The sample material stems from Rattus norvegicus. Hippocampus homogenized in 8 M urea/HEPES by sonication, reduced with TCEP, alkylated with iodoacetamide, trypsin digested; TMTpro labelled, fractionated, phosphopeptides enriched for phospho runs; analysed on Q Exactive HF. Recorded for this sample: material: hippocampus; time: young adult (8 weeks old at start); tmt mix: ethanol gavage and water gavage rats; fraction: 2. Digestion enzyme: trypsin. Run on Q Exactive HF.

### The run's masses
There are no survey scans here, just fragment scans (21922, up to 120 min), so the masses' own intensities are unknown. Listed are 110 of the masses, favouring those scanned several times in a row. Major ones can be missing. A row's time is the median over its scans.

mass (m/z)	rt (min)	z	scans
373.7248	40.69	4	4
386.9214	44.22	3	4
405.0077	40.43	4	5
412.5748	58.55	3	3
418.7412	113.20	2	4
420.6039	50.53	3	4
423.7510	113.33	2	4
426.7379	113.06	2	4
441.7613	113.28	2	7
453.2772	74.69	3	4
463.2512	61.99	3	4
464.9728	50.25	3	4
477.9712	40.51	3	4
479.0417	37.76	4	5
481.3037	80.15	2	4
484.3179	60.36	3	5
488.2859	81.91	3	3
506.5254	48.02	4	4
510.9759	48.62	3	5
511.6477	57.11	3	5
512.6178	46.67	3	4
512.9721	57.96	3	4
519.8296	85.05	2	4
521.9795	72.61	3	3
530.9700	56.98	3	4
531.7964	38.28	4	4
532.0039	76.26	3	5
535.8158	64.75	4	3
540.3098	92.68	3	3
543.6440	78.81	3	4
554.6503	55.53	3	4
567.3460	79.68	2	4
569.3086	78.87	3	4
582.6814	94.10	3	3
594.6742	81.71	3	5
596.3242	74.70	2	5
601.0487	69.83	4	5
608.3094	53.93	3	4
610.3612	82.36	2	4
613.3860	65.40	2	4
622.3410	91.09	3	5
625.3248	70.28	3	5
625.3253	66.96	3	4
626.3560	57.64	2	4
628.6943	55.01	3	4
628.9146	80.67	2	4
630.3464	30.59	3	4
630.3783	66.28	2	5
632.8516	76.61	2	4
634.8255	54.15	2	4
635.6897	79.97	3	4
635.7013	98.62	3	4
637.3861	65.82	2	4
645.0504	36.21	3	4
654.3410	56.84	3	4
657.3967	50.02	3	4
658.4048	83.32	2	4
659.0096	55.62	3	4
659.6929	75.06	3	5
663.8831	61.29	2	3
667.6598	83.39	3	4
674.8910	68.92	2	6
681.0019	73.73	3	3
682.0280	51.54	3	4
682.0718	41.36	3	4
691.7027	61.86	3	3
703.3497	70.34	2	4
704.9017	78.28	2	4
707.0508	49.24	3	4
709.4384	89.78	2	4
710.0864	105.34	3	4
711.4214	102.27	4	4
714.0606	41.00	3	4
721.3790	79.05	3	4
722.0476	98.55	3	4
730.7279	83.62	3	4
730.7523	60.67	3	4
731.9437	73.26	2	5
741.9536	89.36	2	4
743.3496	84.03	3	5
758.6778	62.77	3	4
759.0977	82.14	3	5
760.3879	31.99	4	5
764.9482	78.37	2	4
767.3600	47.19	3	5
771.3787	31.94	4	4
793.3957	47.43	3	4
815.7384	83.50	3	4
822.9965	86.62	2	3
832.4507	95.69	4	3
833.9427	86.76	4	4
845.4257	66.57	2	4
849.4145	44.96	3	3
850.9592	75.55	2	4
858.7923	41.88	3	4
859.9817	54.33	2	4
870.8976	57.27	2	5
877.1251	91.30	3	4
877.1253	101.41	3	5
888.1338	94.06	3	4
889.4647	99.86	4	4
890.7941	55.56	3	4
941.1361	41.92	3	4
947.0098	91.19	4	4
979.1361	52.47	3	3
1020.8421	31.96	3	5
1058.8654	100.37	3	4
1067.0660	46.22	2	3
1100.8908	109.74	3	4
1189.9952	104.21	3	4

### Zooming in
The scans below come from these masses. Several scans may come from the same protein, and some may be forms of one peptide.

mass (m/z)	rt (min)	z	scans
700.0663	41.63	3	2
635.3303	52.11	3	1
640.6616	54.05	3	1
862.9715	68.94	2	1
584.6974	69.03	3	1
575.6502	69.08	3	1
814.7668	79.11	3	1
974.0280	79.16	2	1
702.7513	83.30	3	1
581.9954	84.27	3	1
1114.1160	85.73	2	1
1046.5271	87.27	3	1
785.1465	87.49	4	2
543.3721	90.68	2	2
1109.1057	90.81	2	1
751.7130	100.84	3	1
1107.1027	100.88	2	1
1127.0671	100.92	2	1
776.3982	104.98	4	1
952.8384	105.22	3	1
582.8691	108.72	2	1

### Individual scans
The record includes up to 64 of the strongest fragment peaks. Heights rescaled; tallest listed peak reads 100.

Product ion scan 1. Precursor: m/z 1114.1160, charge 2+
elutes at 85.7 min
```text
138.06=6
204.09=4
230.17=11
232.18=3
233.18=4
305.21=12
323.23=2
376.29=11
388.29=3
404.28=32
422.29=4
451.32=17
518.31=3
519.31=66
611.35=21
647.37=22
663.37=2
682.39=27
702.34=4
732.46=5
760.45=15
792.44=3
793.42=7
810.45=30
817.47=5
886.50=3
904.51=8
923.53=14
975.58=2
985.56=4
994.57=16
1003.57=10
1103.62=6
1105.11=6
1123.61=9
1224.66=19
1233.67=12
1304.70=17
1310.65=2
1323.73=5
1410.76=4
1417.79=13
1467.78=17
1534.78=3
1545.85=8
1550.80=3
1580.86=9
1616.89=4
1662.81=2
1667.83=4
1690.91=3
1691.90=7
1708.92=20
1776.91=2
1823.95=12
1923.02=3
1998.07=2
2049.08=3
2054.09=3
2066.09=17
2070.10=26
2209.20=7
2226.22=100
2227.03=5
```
Top candidate: (+304.21)-VN(+0.98)QIGSVTEAIQAC(+57.02)K(+304.21) - 0.99
Protein: Gamma-enolase (Eno2, P07323)
Explained peaks: 305.21 cleaved tag, 376.29 a1, 404.28 b1, 451.32 y1, 519.31 b2, 611.35 y2, 647.37 b3, 682.39 y3, 732.46 a4, 760.45 b4, 792.44 y4-H2O, 793.42 y4-NH3, 810.45 y4, 817.47 b5, 886.50 b6-H2O, 904.51 b6, 923.53 y5, 975.58 a7, 985.56 b7-H2O, 994.57 y6, 1003.57 b7, 1105.11 parent-H2O^2, 1123.61 y7, 1224.66 y8, 1233.67 b9, 1304.70 b10, 1323.73 y9, 1410.76 y10, 1417.79 b11, 1467.78 y11, 1545.85 b12, 1580.86 y12, 1616.89 b13, 1690.91 y13-H2O, 1691.90 y13-NH3, 1708.92 y13, 1776.91 b14, 1823.95 y14

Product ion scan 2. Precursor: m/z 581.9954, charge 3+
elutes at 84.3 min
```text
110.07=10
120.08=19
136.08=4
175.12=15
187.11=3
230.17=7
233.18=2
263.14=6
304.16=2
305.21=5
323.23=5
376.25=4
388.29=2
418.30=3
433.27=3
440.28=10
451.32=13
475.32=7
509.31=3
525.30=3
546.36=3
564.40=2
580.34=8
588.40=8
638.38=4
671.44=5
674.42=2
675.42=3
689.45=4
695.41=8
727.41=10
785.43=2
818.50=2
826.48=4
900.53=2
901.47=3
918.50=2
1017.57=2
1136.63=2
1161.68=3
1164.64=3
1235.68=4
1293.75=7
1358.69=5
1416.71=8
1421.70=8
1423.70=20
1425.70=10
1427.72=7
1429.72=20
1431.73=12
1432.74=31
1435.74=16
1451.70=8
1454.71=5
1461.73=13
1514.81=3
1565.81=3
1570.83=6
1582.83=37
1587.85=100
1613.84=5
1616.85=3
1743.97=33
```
Top candidate: no reliable match

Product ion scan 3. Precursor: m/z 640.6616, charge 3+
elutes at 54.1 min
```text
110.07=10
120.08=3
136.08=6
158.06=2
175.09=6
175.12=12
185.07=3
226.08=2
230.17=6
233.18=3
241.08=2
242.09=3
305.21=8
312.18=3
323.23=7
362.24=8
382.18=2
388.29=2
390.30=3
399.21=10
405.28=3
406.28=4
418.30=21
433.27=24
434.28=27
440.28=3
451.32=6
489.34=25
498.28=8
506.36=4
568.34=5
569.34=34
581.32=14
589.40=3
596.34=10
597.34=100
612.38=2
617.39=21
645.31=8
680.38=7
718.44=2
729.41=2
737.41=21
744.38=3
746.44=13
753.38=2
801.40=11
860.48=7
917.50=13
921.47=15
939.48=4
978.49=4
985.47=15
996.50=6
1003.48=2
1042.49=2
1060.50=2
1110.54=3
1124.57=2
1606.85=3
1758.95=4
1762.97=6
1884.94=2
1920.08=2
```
Top candidate: (+304.21)-LAQENGW(+15.99)GVM(+15.99)VSHR - 0.90
Protein: Gamma-enolase (Eno2, P07323)
Explained peaks: 110.07 H immonium, 175.12 y1, 305.21 cleaved tag, 312.18 y2, 382.18 y3-NH3, 390.30 a1, 399.21 y3, 418.30 b1, 489.34 b2, 498.28 y4, 581.32 y5-CH4SO, 589.40 a3, 617.39 b3, 645.31 y5, 680.38 y6-CH4SO, 718.44 a4, 729.41 b4-NH3, 737.41 y7-CH4SO, 744.38 y6, 746.44 b4, 801.40 y7, 860.48 b5, 917.50 b6, 939.48 y8-CH4SO, 985.47 y8-H2O, 996.50 y9-CH4SO, 1003.48 y8, 1042.49 y9-H2O, 1060.50 y9, 1110.54 y10-CH4SO

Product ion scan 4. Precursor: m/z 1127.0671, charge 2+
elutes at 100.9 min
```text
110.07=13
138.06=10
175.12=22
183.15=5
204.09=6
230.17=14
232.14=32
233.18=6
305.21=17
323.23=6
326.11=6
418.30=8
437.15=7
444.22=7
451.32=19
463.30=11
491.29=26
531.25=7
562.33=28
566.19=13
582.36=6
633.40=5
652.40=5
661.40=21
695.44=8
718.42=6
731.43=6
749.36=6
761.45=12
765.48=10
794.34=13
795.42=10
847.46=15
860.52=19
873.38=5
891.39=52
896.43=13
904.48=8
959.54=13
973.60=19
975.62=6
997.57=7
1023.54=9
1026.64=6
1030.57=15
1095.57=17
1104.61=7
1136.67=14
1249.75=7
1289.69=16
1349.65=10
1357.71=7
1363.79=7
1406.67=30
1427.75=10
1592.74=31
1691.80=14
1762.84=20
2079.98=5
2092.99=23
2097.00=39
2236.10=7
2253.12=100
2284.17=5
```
Top candidate: (+304.21)-WAVGEGPLNEFAFSPDGR - 0.99
Protein: DM1 locus, WD repeat containing (Dmwd, F1M3D2)
Explained peaks: 175.12 y1, 232.14 y2, 305.21 cleaved tag, 444.22 y4, 463.30 a1, 491.29 b1, 531.25 y5, 562.33 b2, 633.40 a3, 661.40 b3, 718.42 b4, 749.36 y7, 847.46 b5, 896.43 y8, 904.48 b6, 1349.65 y12, 1357.71 b10, 1406.67 y13, 1592.74 y15, 1691.80 y16, 1762.84 y17, 2253.12 parent

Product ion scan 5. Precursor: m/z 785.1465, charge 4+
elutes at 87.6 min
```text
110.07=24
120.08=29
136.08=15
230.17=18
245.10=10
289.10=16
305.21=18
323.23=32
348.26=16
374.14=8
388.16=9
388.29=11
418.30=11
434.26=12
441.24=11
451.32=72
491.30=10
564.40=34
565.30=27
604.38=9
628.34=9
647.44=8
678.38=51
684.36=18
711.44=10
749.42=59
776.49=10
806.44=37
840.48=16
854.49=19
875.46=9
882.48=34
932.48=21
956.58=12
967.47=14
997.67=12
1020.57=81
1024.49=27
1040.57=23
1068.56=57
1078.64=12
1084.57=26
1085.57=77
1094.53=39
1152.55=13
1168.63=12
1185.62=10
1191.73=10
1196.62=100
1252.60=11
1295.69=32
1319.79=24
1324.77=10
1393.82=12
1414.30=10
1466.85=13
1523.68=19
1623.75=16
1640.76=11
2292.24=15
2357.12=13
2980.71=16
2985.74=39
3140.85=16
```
Top candidate: (+304.21)-EMLAGC(+57.02)GAGTC(+57.02)QVIVTTPM(+15.99)EM(+15.99)LK(+304.21) - 0.99
Protein: Mitochondrial glutamate carrier 1 (Slc25a22, A0A0G2K5L2)
Explained peaks: 289.10 internal AGC(+57.02), 305.21 cleaved tag, 374.14 internal PM(+15.99)E, 388.16 internal C(+57.02)QV, 434.26 b1, 451.32 y1, 564.40 y2, 565.30 b2, 647.44 y3-CH4SO, 678.38 b3, 684.36 y9-H2O^2, 711.44 y3, 749.42 b4, 776.49 y4-CH4SO, 806.44 b5, 840.48 y4, 1020.57 y6-CH4SO, 1084.57 y6, 1094.53 b8, 1185.62 y7, 1252.60 b10

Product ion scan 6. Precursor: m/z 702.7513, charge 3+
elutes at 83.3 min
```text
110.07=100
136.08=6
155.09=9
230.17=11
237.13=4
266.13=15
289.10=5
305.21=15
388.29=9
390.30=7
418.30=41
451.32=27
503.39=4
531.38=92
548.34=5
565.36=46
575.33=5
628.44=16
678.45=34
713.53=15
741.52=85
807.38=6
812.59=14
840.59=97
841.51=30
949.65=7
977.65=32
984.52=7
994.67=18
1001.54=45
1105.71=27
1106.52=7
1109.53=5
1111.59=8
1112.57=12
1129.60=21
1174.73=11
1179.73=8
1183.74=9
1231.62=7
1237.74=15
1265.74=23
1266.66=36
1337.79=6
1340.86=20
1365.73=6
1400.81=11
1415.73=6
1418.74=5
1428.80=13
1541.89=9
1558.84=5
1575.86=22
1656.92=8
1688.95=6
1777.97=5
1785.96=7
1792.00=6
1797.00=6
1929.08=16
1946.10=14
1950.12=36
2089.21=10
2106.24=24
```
Top candidate: (+304.21)-LLPLVHQC(+57.02)YLNK(+304.21) - 0.99
Protein: Glutaredoxin-2, mitochondrial (Glrx2, Q6AXW1)
Explained peaks: 110.07 H immonium, 136.08 Y immonium, 237.13 internal VH, 266.13 internal HQ, 289.10 internal QC(+57.02), 305.21 cleaved tag, 390.30 a1, 418.30 b1, 451.32 y1, 503.39 a2, 531.38 b2, 548.34 y2-NH3, 565.36 y2, 575.33 internal PLVHQ, 628.44 b3, 678.45 y3, 713.53 a4, 741.52 b4, 812.59 a5, 840.59 b5, 841.51 y4, 949.65 a6, 977.65 b6, 984.52 y5-NH3, 1001.54 y5, 1105.71 b7, 1112.57 y6-NH3, 1129.60 y6, 1237.74 a8, 1265.74 b8, 1266.66 y7, 1365.73 y8, 1400.81 a9, 1428.80 b9, 1541.89 b10, 1558.84 y10-NH3, 1575.86 y10, 1688.95 y11, 2106.24 parent

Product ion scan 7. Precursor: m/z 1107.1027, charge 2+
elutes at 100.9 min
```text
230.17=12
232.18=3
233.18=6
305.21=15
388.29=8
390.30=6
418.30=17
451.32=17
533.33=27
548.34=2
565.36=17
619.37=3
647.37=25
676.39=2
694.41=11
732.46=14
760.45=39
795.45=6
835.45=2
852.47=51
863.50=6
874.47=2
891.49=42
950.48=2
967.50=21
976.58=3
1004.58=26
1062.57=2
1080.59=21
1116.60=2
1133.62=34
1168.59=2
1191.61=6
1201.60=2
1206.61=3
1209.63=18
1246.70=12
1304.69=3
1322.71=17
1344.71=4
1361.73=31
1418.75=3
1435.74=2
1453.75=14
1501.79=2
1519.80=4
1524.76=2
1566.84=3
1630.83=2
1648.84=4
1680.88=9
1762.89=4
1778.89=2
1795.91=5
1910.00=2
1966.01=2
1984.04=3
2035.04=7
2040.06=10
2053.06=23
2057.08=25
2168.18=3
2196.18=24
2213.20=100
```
Top candidate: (+304.21)-LDNLMLELDGTENK(+304.21) - 0.99
Protein: Gamma-enolase (Eno2, P07323)
Explained peaks: 305.21 cleaved tag, 390.30 a1, 418.30 b1, 451.32 y1, 533.33 b2, 548.34 y2-NH3, 565.36 y2, 619.37 a3, 647.37 b3, 676.39 y3-H2O, 694.41 y3, 732.46 a4, 760.45 b4, 795.45 y4, 835.45 y5-NH3, 852.47 y5, 863.50 a5, 874.47 b5-NH3, 891.49 b5, 950.48 y6-NH3, 967.50 y6, 976.58 a6, 1004.58 b6, 1062.57 y7-H2O, 1080.59 y7, 1116.60 b7-NH3, 1133.62 b7, 1191.61 y8-H2O, 1209.63 y8, 1246.70 b8, 1304.69 y9-H2O, 1322.71 y9, 1344.71 b9-NH3, 1361.73 b9, 1418.75 b10, 1435.74 y10-H2O, 1453.75 y10, 1501.79 b11-H2O, 1519.80 b11, 1566.84 y11, 1630.83 b12-H2O, 1648.84 b12, 1680.88 y12, 1762.89 b13, 1778.89 y13-NH3, 1795.91 y13, 2213.20 parent

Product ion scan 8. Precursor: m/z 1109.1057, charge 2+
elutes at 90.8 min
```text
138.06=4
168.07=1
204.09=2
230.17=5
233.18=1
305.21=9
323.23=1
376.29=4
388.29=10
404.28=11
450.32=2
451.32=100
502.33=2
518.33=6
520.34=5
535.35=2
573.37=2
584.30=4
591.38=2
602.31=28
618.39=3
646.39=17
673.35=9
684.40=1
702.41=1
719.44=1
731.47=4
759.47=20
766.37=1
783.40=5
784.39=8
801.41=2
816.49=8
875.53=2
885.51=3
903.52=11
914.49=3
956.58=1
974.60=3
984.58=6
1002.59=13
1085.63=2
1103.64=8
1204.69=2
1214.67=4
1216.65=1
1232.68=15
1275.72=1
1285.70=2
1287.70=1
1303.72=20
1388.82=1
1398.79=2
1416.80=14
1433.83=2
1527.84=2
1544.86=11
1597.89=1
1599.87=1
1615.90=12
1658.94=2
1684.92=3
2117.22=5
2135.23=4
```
Top candidate: (+304.21)-VNQIGSVTEAIQAC(+47.98)K(+304.21) - 0.90
Protein: Gamma-enolase (Eno2, P07323)
Explained peaks: 305.21 cleaved tag, 376.29 a1, 404.28 b1, 451.32 y1, 518.33 b2, 584.30 y2-H2O, 602.31 y2, 618.39 a3, 646.39 b3, 673.35 y3, 731.47 a4, 759.47 b4, 783.40 y4-H2O, 784.39 y4-NH3, 801.41 y4, 816.49 b5, 875.53 a6, 885.51 b6-H2O, 903.52 b6, 914.49 y5, 974.60 a7, 984.58 b7-H2O, 1002.59 b7, 1085.63 b8-H2O, 1103.64 b8, 1204.69 a9, 1214.67 b9-H2O, 1232.68 b9, 1275.72 a10, 1285.70 b10-H2O, 1303.72 b10, 1388.82 a11, 1398.79 b11-H2O, 1416.80 b11, 1527.84 b12-NH3, 1544.86 b12, 1597.89 b13-H2O, 1615.90 b13

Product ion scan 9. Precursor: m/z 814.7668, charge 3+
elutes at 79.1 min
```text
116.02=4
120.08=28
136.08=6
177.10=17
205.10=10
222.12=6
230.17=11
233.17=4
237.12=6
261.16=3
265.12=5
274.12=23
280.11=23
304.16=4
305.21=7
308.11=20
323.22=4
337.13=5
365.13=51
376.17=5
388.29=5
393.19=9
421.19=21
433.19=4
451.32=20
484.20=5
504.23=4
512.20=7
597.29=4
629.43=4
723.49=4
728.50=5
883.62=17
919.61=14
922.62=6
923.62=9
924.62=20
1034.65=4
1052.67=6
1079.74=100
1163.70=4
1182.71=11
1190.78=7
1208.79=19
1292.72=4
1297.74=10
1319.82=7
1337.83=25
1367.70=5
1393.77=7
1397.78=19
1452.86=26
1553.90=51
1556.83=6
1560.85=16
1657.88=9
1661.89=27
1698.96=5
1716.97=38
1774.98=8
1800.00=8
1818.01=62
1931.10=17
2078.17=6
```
Top candidate: GFC(+57.02)FITYTDEEPVK(+304.21)K(+304.21) - 0.99
Protein: Heterogeneous nuclear ribonucleoprotein D-like (Hnrnpdl, Q3SWU3)
Explained peaks: 120.08 F immonium, 136.08 Y immonium, 177.10 a2, 205.10 b2, 233.17 internal FI-CO, 237.12 internal TY-CO, 261.16 internal FI, 265.12 internal TY, 280.11 internal FC(+57.02)-CO, 305.21 cleaved tag, 308.11 internal FC(+57.02), 337.13 a3, 365.13 b3, 421.19 internal C(+57.02)FI, 451.32 y1, 484.20 a4, 512.20 b4, 629.43 internal PVK(+304.21), 883.62 y2, 1079.74 y4, 1190.78 y5-H2O, 1208.79 y5, 1319.82 y6-H2O, 1337.83 y6, 1452.86 y7, 1553.90 y8, 1698.96 y9-H2O, 1716.97 y9, 1800.00 y10-H2O, 1818.01 y10, 1931.10 y11, 2078.17 y12

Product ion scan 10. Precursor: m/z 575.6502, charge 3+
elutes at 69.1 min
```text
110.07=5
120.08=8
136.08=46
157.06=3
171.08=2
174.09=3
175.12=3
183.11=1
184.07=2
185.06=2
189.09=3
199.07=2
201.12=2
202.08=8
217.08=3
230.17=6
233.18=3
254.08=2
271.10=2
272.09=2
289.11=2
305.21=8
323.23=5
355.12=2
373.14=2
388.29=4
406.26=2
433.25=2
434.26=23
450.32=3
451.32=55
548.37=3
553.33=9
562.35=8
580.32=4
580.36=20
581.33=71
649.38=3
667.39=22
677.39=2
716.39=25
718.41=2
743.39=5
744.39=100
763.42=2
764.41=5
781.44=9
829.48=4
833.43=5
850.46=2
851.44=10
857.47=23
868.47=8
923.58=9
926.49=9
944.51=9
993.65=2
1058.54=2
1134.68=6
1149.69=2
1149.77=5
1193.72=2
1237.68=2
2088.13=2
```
Top candidate: (+304.21)-EFYLSNSEK(+304.21) - 0.99
Protein: Palmitoyltransferase (Zdhhc20, E9PT74)
Explained peaks: 120.08 F immonium, 136.08 Y immonium, 174.09 internal SN-CO, 183.11 internal LS-H2O, 184.07 internal SN-H2O, 189.09 internal SE-CO, 199.07 internal SE-H2O, 201.12 internal LS, 202.08 internal SN, 217.08 internal SE, 271.10 internal SNS-H2O, 289.11 internal SNS, 305.21 cleaved tag, 406.26 a1, 434.26 b1, 451.32 y1, 553.33 a2, 562.35 y2-H2O, 580.36 y2, 581.33 b2, 649.38 y3-H2O, 667.39 y3, 716.39 a3, 744.39 b3, 763.42 y4-H2O, 764.41 y4-NH3, 781.44 y4, 829.48 a4, 850.46 y5-H2O, 851.44 y5-NH3, 857.47 b4, 868.47 y5, 926.49 b5-H2O, 944.51 b5, 1058.54 b6

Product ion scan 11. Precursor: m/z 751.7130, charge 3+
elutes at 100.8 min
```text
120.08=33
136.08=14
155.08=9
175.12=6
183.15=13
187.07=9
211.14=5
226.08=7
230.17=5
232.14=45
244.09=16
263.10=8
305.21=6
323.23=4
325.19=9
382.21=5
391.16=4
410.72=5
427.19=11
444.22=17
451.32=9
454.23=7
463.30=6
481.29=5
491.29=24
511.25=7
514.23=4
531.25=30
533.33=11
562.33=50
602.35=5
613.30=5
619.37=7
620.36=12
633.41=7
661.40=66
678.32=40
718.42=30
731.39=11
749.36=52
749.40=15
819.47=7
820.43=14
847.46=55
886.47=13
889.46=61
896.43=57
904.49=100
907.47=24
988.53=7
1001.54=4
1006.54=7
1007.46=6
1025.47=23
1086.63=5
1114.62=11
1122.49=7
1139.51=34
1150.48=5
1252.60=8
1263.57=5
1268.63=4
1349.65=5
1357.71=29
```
The same neutral mass as scan 4, in a different charge state and at about the same time. Recurring here: that scan's b10, y1, y2, y4, y5, y7, y8 and y12.
Top candidate: (+304.21)-WAVGEGPLNEFAFSPDGR - 0.99
Protein: DM1 locus, WD repeat containing (Dmwd, F1M3D2)
Explained peaks: 120.08 F immonium, 155.08 internal GP, 175.12 y1, 183.15 internal PL-CO, 187.07 internal GE, 211.14 internal PL, 226.08 internal NE-H2O, 232.14 y2, 244.09 internal NE, 305.21 cleaved tag, 325.19 internal PLN, 382.21 internal GPLN, 391.16 internal NEF, 427.19 y4-NH3, 444.22 y4, 454.23 internal PLNE, 463.30 a1, 491.29 b1, 514.23 y5-NH3, 531.25 y5, 562.33 b2, 633.41 a3, 661.40 b3, 678.32 y6, 718.42 b4, 749.36 y7, 819.47 a5, 847.46 b5, 886.47 b6-H2O, 896.43 y8, 904.49 b6, 1001.54 b7, 1007.46 y9-H2O, 1025.47 y9, 1086.63 a8, 1114.62 b8, 1122.49 y10-NH3, 1139.51 y10, 1252.60 y11, 1349.65 y12, 1357.71 b10

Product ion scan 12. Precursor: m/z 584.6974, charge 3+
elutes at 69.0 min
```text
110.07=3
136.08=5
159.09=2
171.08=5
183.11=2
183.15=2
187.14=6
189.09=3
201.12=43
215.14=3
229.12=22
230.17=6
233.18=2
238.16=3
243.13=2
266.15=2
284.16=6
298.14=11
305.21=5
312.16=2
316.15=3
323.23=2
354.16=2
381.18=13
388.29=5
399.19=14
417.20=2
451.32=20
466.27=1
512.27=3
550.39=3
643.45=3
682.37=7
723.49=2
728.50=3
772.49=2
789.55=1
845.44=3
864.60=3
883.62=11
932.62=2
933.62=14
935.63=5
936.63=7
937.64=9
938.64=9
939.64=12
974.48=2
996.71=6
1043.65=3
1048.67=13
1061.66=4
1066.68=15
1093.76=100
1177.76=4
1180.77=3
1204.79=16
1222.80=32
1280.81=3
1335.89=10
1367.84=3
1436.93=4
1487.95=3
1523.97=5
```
Top candidate: DLSTIEPLK(+304.21)K(+304.21) - 0.99
Protein: Acidic leucine-rich nuclear phosphoprotein 32 family member A (Anp32a, P49911)
Explained peaks: 171.08 internal ST-H2O, 187.14 internal TI-CO, 189.09 internal ST, 201.12 a2, 215.14 internal TI, 229.12 b2, 243.13 internal IE, 298.14 b3-H2O, 305.21 cleaved tag, 316.15 b3, 399.19 b4-H2O, 417.20 b4, 451.32 y1, 512.27 b5-H2O, 643.45 internal PLK(+304.21), 772.49 internal EPLK(+304.21), 883.62 y2, 996.71 y3, 1093.76 y4, 1204.79 y5-H2O, 1222.80 y5, 1335.89 y6, 1436.93 y7, 1523.97 y8

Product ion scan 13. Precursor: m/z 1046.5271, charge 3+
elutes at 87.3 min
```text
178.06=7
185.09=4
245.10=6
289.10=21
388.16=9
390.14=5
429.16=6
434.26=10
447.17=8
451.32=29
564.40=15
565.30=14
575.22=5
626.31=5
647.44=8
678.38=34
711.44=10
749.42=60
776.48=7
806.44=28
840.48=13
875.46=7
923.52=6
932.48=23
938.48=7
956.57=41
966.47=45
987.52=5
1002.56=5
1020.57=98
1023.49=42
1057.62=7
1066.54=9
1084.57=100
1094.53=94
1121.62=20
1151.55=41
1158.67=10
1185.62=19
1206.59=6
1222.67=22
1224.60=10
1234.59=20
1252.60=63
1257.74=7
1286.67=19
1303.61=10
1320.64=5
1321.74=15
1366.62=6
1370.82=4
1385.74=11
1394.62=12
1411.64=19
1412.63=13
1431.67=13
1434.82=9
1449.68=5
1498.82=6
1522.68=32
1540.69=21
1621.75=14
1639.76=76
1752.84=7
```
The same neutral mass as scan 5, at another charge and at about the same time. The peaks in common include that scan's b8, b10, y1, y2, y3, y4, y6 and y7.
Top candidate: (+304.21)-EMLAGC(+57.02)GAGTC(+57.02)QVIVTTPM(+15.99)EM(+15.99)LK(+304.21) - 0.99
Protein: Mitochondrial glutamate carrier 1 (Slc25a22, A0A0G2K5L2)
Explained peaks: 245.10 internal PM(+15.99), 289.10 internal C(+57.02)Q, 388.16 internal C(+57.02)QV, 390.14 internal TC(+57.02)Q, 434.26 b1, 447.17 internal GTC(+57.02)Q, 451.32 y1, 564.40 y2, 565.30 b2, 647.44 y3-CH4SO, 678.38 b3, 711.44 y3, 749.42 b4, 776.48 y4-CH4SO, 806.44 b5, 840.48 y4, 923.52 y5-CH4SO, 938.48 a6, 966.47 b6, 987.52 y5, 1020.57 y6-CH4SO, 1023.49 b7, 1066.54 a8, 1084.57 y6, 1094.53 b8, 1121.62 y7-CH4SO, 1151.55 b9, 1185.62 y7, 1222.67 y8-CH4SO, 1224.60 a10, 1234.59 b10-H2O, 1252.60 b10, 1286.67 y8, 1321.74 y9-CH4SO, 1385.74 y9, 1394.62 b11-H2O, 1412.63 b11, 1434.82 y10-CH4SO, 1498.82 y10, 1522.68 b12-H2O, 1540.69 b12, 1621.75 b13-H2O, 1639.76 b13, 1752.84 b14

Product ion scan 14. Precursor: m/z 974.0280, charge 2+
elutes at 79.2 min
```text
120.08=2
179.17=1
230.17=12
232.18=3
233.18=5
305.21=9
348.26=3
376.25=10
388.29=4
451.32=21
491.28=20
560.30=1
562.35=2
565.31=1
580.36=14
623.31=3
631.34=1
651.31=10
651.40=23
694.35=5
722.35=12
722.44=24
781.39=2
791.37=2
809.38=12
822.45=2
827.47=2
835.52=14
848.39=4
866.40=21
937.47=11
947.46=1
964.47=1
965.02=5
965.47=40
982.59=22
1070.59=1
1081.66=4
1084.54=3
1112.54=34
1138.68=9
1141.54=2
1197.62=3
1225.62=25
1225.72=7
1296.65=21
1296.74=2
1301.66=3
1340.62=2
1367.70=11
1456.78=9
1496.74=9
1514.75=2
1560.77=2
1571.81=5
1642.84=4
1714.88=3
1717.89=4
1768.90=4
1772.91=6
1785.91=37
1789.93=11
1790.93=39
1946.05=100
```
Top candidate: (+304.21)-ADC(+57.02)ASGVFLAAEK(+304.21) - 0.99
Protein: AP-1 complex subunit gamma (Ap1g1, A0A8I5Y697)
Explained peaks: 120.08 F immonium, 305.21 cleaved tag, 348.26 a1, 376.25 b1, 451.32 y1, 491.28 b2, 562.35 y2-H2O, 580.36 y2, 623.31 a3, 651.31 b3, 651.40 y3, 694.35 a4, 722.35 b4, 722.44 y4, 781.39 a5, 791.37 b5-H2O, 809.38 b5, 835.52 y5, 848.39 b6-H2O, 866.40 b6, 937.47 a7, 947.46 b7-H2O, 965.02 parent-H2O^2, 965.47 b7, 982.59 y6, 1081.66 y7, 1084.54 a8, 1112.54 b8, 1138.68 y8, 1197.62 a9, 1225.62 b9, 1225.72 y9, 1296.65 b10, 1296.74 y10, 1367.70 b11, 1456.78 y11, 1496.74 b12, 1571.81 y12

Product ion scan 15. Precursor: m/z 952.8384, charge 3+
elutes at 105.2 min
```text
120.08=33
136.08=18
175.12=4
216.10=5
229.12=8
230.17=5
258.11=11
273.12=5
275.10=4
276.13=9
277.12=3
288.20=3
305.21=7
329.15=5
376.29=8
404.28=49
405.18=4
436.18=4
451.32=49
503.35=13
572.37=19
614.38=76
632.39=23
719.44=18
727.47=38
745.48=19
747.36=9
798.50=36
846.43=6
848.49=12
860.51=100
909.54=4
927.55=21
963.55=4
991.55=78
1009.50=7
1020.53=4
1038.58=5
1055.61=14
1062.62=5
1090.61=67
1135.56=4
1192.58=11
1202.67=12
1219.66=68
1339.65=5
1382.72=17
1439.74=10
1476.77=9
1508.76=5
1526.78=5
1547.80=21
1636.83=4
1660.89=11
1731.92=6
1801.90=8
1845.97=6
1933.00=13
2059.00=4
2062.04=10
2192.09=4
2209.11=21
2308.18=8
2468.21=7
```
Top candidate: (+304.21)-VVELDMVEYGSQFQEALYK(+304.21) - 0.99
Protein: Glutaredoxin-2, mitochondrial (Glrx2, Q6AXW1)
Explained peaks: 120.08 F immonium, 136.08 Y immonium, 216.10 internal SQ, 229.12 internal VE, 273.12 internal GSQ, 276.13 internal QF, 305.21 cleaved tag, 329.15 internal QEA, 376.29 a1, 404.28 b1, 405.18 internal FQE, 436.18 internal YGSQ, 451.32 y1, 503.35 b2, 614.38 y2, 632.39 b3, 727.47 y3, 745.48 b4, 798.50 y4, 860.51 b5, 909.54 y5-H2O, 927.55 y5, 963.55 a6, 991.55 b6, 1038.58 y6-NH3, 1055.61 y6, 1062.62 a7, 1090.61 b7, 1202.67 y7, 1219.66 b8, 1382.72 b9, 1439.74 b10, 1508.76 b11-H2O, 1526.78 b11, 1636.83 b12-H2O, 1801.90 b13, 2059.00 b15

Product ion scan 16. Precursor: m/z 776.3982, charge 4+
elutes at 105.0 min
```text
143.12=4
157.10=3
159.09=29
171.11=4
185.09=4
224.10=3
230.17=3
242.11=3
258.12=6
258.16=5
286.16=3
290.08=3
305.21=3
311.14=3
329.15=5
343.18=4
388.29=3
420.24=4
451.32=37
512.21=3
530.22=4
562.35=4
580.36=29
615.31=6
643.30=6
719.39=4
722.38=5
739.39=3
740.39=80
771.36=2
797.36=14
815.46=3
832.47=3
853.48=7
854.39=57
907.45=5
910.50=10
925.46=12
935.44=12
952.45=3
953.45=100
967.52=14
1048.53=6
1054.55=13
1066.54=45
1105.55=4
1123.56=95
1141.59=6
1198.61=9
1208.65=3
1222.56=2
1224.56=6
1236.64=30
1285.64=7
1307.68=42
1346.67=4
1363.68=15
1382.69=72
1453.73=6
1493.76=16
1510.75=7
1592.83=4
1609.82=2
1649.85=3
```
Top candidate: (+304.21)-DFDDGVLGLAWVGAPSGSSGGIC(+57.02)EK(+304.21) - 0.99
Protein: Disintegrin and metalloproteinase domain-containing protein 10 (Adam10, Q10743)
Explained peaks: 143.12 internal LG-CO, 157.10 internal GV, 159.09 W immonium, 171.11 internal LG, 185.09 internal PS, 224.10 internal PSG-H2O, 242.11 internal PSG, 258.12 internal AW, 258.16 internal WV-CO, 286.16 internal WV, 290.08 internal C(+57.02)E, 305.21 cleaved tag, 329.15 internal PSGS, 343.18 internal WVG, 420.24 b1, 451.32 y1, 562.35 y2-H2O, 580.36 y2, 722.38 y3-H2O, 740.39 y3, 797.36 b4, 853.48 y4, 854.39 b5, 910.50 y5, 925.46 y16-NH3^2, 935.44 b6-H2O, 953.45 b6, 967.52 y6, 1048.53 b7-H2O, 1054.55 y7, 1066.54 b7, 1105.55 b8-H2O, 1123.56 b8, 1141.59 y8, 1198.61 y9, 1208.65 a9, 1236.64 b9, 1285.64 y10, 1307.68 b10, 1382.69 y11, 1453.73 y12, 1493.76 b11, 1510.75 y13, 1592.83 b12, 1609.82 y14, 1649.85 b13

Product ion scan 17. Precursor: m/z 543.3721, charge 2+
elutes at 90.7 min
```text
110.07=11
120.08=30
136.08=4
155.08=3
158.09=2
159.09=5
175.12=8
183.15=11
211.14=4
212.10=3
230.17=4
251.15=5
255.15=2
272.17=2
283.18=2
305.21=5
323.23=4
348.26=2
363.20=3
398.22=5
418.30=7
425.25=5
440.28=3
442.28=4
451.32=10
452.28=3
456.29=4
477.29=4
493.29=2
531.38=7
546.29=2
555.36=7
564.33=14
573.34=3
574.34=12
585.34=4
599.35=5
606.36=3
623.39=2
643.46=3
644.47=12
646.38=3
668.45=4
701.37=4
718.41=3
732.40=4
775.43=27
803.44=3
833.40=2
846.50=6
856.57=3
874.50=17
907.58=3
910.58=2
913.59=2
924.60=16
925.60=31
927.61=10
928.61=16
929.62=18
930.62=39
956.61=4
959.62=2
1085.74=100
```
Top candidate: (+304.21)-LLLPLGR - 0.10; else (+304.21)-IILGPIR - 0.10; else (+304.21)-LLLPVAR - 0.05
The evidence is split between these peptides.
Protein: Peroxisomal biogenesis factor 26 (Pex26, A6ILB8), if the peptide is right
Explained peaks for the leading candidate: 158.09 y1-NH3, 175.12 y1, 305.21 cleaved tag, 418.30 b1, 425.25 y4-NH3, 442.28 y4, 531.38 b2, 555.36 y5, 644.47 b3, 668.45 y6, 1085.74 parent

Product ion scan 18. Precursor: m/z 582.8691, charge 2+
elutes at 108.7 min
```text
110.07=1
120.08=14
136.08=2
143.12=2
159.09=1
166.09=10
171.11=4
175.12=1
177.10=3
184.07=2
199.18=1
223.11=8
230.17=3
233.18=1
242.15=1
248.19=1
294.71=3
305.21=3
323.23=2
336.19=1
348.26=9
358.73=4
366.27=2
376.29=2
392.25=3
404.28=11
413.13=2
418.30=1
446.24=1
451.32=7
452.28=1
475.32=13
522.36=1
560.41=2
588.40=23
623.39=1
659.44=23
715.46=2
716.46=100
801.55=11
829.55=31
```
Top candidate: (+304.21)-VALAGLLGF - 0.99
Protein: OCIA domain-containing protein 1 (Ociad2, A0ABK0L9E1)
Explained peaks: 120.08 F immonium, 143.12 internal GL-CO, 166.09 y1, 171.11 internal GL, 223.11 y2, 242.15 internal LAG, 305.21 cleaved tag, 336.19 y3, 376.29 a1, 404.28 b1, 475.32 b2, 560.41 a3, 588.40 b3, 659.44 b4, 716.46 b5, 801.55 a6, 829.55 b6

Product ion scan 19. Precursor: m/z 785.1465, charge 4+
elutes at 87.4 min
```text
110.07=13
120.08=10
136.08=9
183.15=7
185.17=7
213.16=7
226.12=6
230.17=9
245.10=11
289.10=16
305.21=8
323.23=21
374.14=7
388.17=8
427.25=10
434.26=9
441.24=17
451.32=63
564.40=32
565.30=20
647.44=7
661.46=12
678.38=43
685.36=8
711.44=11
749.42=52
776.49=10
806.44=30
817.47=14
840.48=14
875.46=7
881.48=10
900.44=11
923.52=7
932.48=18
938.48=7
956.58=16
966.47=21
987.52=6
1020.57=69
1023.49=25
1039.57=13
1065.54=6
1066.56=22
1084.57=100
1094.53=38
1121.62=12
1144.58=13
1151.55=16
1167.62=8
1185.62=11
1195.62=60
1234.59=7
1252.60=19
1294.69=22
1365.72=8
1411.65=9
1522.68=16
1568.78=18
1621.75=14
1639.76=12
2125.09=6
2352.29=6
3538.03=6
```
The same precursor as scan 5 and at about the same time. Recurring here: scan 5's b8, b10, y1, y2, y3, y4, y6 and y7.
Top candidate: (+304.21)-EMLAGC(+57.02)GAGTC(+57.02)QVIVTTPM(+15.99)EM(+15.99)LK(+304.21) - 0.99
Protein: Mitochondrial glutamate carrier 1 (Slc25a22, A0A0G2K5L2)
Explained peaks: 185.17 internal VI-CO, 213.16 internal VI, 245.10 internal PM(+15.99), 289.10 internal C(+57.02)Q, 305.21 cleaved tag, 374.14 internal PM(+15.99)E, 388.17 internal C(+57.02)QV, 434.26 b1, 451.32 y1, 564.40 y2, 565.30 b2, 647.44 y3-CH4SO, 678.38 b3, 711.44 y3, 749.42 b4, 776.49 y4-CH4SO, 806.44 b5, 840.48 y4, 923.52 y5-CH4SO, 938.48 a6, 966.47 b6, 987.52 y5, 1020.57 y6-CH4SO, 1023.49 b7, 1066.56 y6-H2O, 1084.57 y6, 1094.53 b8, 1121.62 y7-CH4SO, 1151.55 b9, 1185.62 y7, 1234.59 b10-H2O, 1252.60 b10, 1522.68 b12-H2O, 1621.75 b13-H2O, 1639.76 b13

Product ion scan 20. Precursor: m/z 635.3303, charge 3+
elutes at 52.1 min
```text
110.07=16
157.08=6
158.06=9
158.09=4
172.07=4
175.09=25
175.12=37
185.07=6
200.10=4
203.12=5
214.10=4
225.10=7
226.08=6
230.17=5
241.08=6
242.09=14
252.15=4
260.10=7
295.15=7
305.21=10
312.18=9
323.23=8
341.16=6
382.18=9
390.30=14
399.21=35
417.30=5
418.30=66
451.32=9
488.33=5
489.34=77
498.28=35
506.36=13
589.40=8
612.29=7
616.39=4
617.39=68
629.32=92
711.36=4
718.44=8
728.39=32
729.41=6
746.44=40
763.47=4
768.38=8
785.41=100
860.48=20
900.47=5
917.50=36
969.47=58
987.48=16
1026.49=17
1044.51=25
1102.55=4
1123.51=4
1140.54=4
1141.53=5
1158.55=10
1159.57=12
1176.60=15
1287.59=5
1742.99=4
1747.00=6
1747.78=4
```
Against scan 3, this peptide measures about 15.99 Da lighter. Recurring here: that scan's b3, b4, b5, b6, y1, y2, y3 and y4. Shifted by that mass: that scan's y5 to 629.32, y6 to 728.39, y7 to 785.41, y8 to 987.48, y9 to 1044.51.
Top candidate: (+304.21)-LAQENGW(+15.99)GVMVSHR - 0.99
Protein: Gamma-enolase (Eno2, P07323)
Explained peaks: 110.07 H immonium, 158.09 y1-NH3, 172.07 internal NG, 175.12 y1, 200.10 internal AQ, 225.10 internal SH, 260.10 internal GW(+15.99), 295.15 y2-NH3, 305.21 cleaved tag, 312.18 y2, 382.18 y3-NH3, 390.30 a1, 399.21 y3, 418.30 b1, 489.34 b2, 498.28 y4, 589.40 a3, 612.29 y5-NH3, 617.39 b3, 629.32 y5, 711.36 y6-NH3, 718.44 a4, 728.39 y6, 729.41 b4-NH3, 746.44 b4, 768.38 y7-NH3, 785.41 y7, 860.48 b5, 900.47 b6-NH3, 917.50 b6, 969.47 y8-H2O, 987.48 y8, 1026.49 y9-H2O, 1044.51 y9, 1102.55 b7-NH3, 1140.54 y10-H2O, 1141.53 y10-NH3, 1158.55 y10, 1159.57 b8-NH3, 1176.60 b8, 1287.59 y11

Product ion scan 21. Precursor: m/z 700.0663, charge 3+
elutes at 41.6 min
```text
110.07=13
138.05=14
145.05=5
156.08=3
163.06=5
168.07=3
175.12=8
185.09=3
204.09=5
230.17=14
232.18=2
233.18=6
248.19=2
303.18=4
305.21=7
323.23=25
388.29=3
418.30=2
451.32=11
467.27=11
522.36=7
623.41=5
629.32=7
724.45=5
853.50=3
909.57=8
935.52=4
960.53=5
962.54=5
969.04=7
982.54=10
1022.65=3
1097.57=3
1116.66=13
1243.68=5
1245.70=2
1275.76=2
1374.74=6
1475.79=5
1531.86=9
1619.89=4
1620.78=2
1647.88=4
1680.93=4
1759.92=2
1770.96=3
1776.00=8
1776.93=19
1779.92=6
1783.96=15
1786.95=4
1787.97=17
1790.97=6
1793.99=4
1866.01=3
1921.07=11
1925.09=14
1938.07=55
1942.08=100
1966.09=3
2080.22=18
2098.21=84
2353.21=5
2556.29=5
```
Top candidate: (+304.21)-TK(+304.21)YDEETTAK(+304.21) - 0.90
Protein: Homeobox protein cut-like 1 (Cux1, P53565)
Explained peaks: 305.21 cleaved tag, 451.32 y1, 522.36 y2, 623.41 y3, 724.45 y4, 853.50 y5, 982.54 y6, 1097.57 y7, 1116.66 b4, 1245.70 b5, 1374.74 b6, 1475.79 b7, 1647.88 b9

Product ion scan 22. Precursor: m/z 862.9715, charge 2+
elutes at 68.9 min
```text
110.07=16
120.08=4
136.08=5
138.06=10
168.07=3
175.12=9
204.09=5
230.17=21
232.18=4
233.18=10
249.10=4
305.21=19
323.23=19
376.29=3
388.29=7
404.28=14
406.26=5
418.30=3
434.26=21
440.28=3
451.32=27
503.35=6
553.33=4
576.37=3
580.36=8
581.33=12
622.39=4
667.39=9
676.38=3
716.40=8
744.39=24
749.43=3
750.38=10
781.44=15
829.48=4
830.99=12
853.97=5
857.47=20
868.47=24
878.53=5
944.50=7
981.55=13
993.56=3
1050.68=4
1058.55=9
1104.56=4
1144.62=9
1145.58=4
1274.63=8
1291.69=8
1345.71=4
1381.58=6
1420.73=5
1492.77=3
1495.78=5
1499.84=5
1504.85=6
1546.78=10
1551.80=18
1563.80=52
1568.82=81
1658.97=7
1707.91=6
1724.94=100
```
The same neutral mass as scan 10, in a different charge state and at about the same time. Shared peaks include scan 10's b4, b5, b6, y1, y2, y3, y4 and y5.
Top candidate: (+304.21)-EFYLSNSEK(+304.21) - 0.99
Protein: Palmitoyltransferase (Zdhhc20, E9PT74)
Explained peaks: 120.08 F immonium, 136.08 Y immonium, 305.21 cleaved tag, 406.26 a1, 434.26 b1, 451.32 y1, 553.33 a2, 580.36 y2, 581.33 b2, 667.39 y3, 716.40 a3, 744.39 b3, 781.44 y4, 829.48 a4, 853.97 parent-H2O^2, 857.47 b4, 868.47 y5, 944.50 b5, 981.55 y6, 1058.55 b6, 1144.62 y7, 1145.58 b7, 1274.63 b8, 1291.69 y8, 1724.94 parent

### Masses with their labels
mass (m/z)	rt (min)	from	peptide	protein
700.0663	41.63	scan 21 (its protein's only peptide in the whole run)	(+304.21)-TK(+304.21)YDEETTAK(+304.21)	Cux1 (rests on one peptide)
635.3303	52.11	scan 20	(+304.21)-LAQENGW(+15.99)GVMVSHR	Eno2
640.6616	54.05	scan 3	(+304.21)-LAQENGW(+15.99)GVM(+15.99)VSHR	Eno2
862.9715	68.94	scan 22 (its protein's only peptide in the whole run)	(+304.21)-EFYLSNSEK(+304.21)	Zdhhc20 (rests on one peptide)
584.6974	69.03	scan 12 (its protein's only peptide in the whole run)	DLSTIEPLK(+304.21)K(+304.21)	Anp32a (rests on one peptide)
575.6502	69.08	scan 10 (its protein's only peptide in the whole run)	(+304.21)-EFYLSNSEK(+304.21)	Zdhhc20 (rests on one peptide)
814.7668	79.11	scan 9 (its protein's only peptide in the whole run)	GFC(+57.02)FITYTDEEPVK(+304.21)K(+304.21)	Hnrnpdl (rests on one peptide)
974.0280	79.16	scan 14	(+304.21)-ADC(+57.02)ASGVFLAAEK(+304.21)	Ap1g1
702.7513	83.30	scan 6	(+304.21)-LLPLVHQC(+57.02)YLNK(+304.21)	Glrx2
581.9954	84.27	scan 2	no label	-
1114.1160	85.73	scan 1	(+304.21)-VN(+0.98)QIGSVTEAIQAC(+57.02)K(+304.21)	Eno2
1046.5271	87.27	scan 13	(+304.21)-EMLAGC(+57.02)GAGTC(+57.02)QVIVTTPM(+15.99)EM(+15.99)LK(+304.21)	Slc25a22
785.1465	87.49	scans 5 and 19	(+304.21)-EMLAGC(+57.02)GAGTC(+57.02)QVIVTTPM(+15.99)EM(+15.99)LK(+304.21)	Slc25a22
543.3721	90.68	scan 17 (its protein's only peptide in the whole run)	(+304.21)-LLLPLGR (only a guess)	Pex26, if the peptide is right (rests on one peptide)
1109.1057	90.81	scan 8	(+304.21)-VNQIGSVTEAIQAC(+47.98)K(+304.21)	Eno2
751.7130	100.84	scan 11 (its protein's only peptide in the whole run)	(+304.21)-WAVGEGPLNEFAFSPDGR	Dmwd (rests on one peptide)
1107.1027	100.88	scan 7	(+304.21)-LDNLMLELDGTENK(+304.21)	Eno2
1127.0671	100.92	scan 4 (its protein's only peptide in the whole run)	(+304.21)-WAVGEGPLNEFAFSPDGR	Dmwd (rests on one peptide)
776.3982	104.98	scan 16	(+304.21)-DFDDGVLGLAWVGAPSGSSGGIC(+57.02)EK(+304.21)	Adam10
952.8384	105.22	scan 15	(+304.21)-VVELDMVEYGSQFQEALYK(+304.21)	Glrx2
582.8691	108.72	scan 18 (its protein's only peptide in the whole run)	(+304.21)-VALAGLLGF	Ociad2 (rests on one peptide)

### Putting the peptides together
- Scans 1, 3, 7, 8 and 20: 3 peptides of Gamma-enolase (Eno2, P07323). These scans cover residues 90-103 and 344-372 of its 434 residues.
- Scans 6 and 15: 2 peptides of Glutaredoxin-2, mitochondrial (Glrx2, Q6AXW1). These scans cover residues 89-107 and 139-150 of its 157 residues.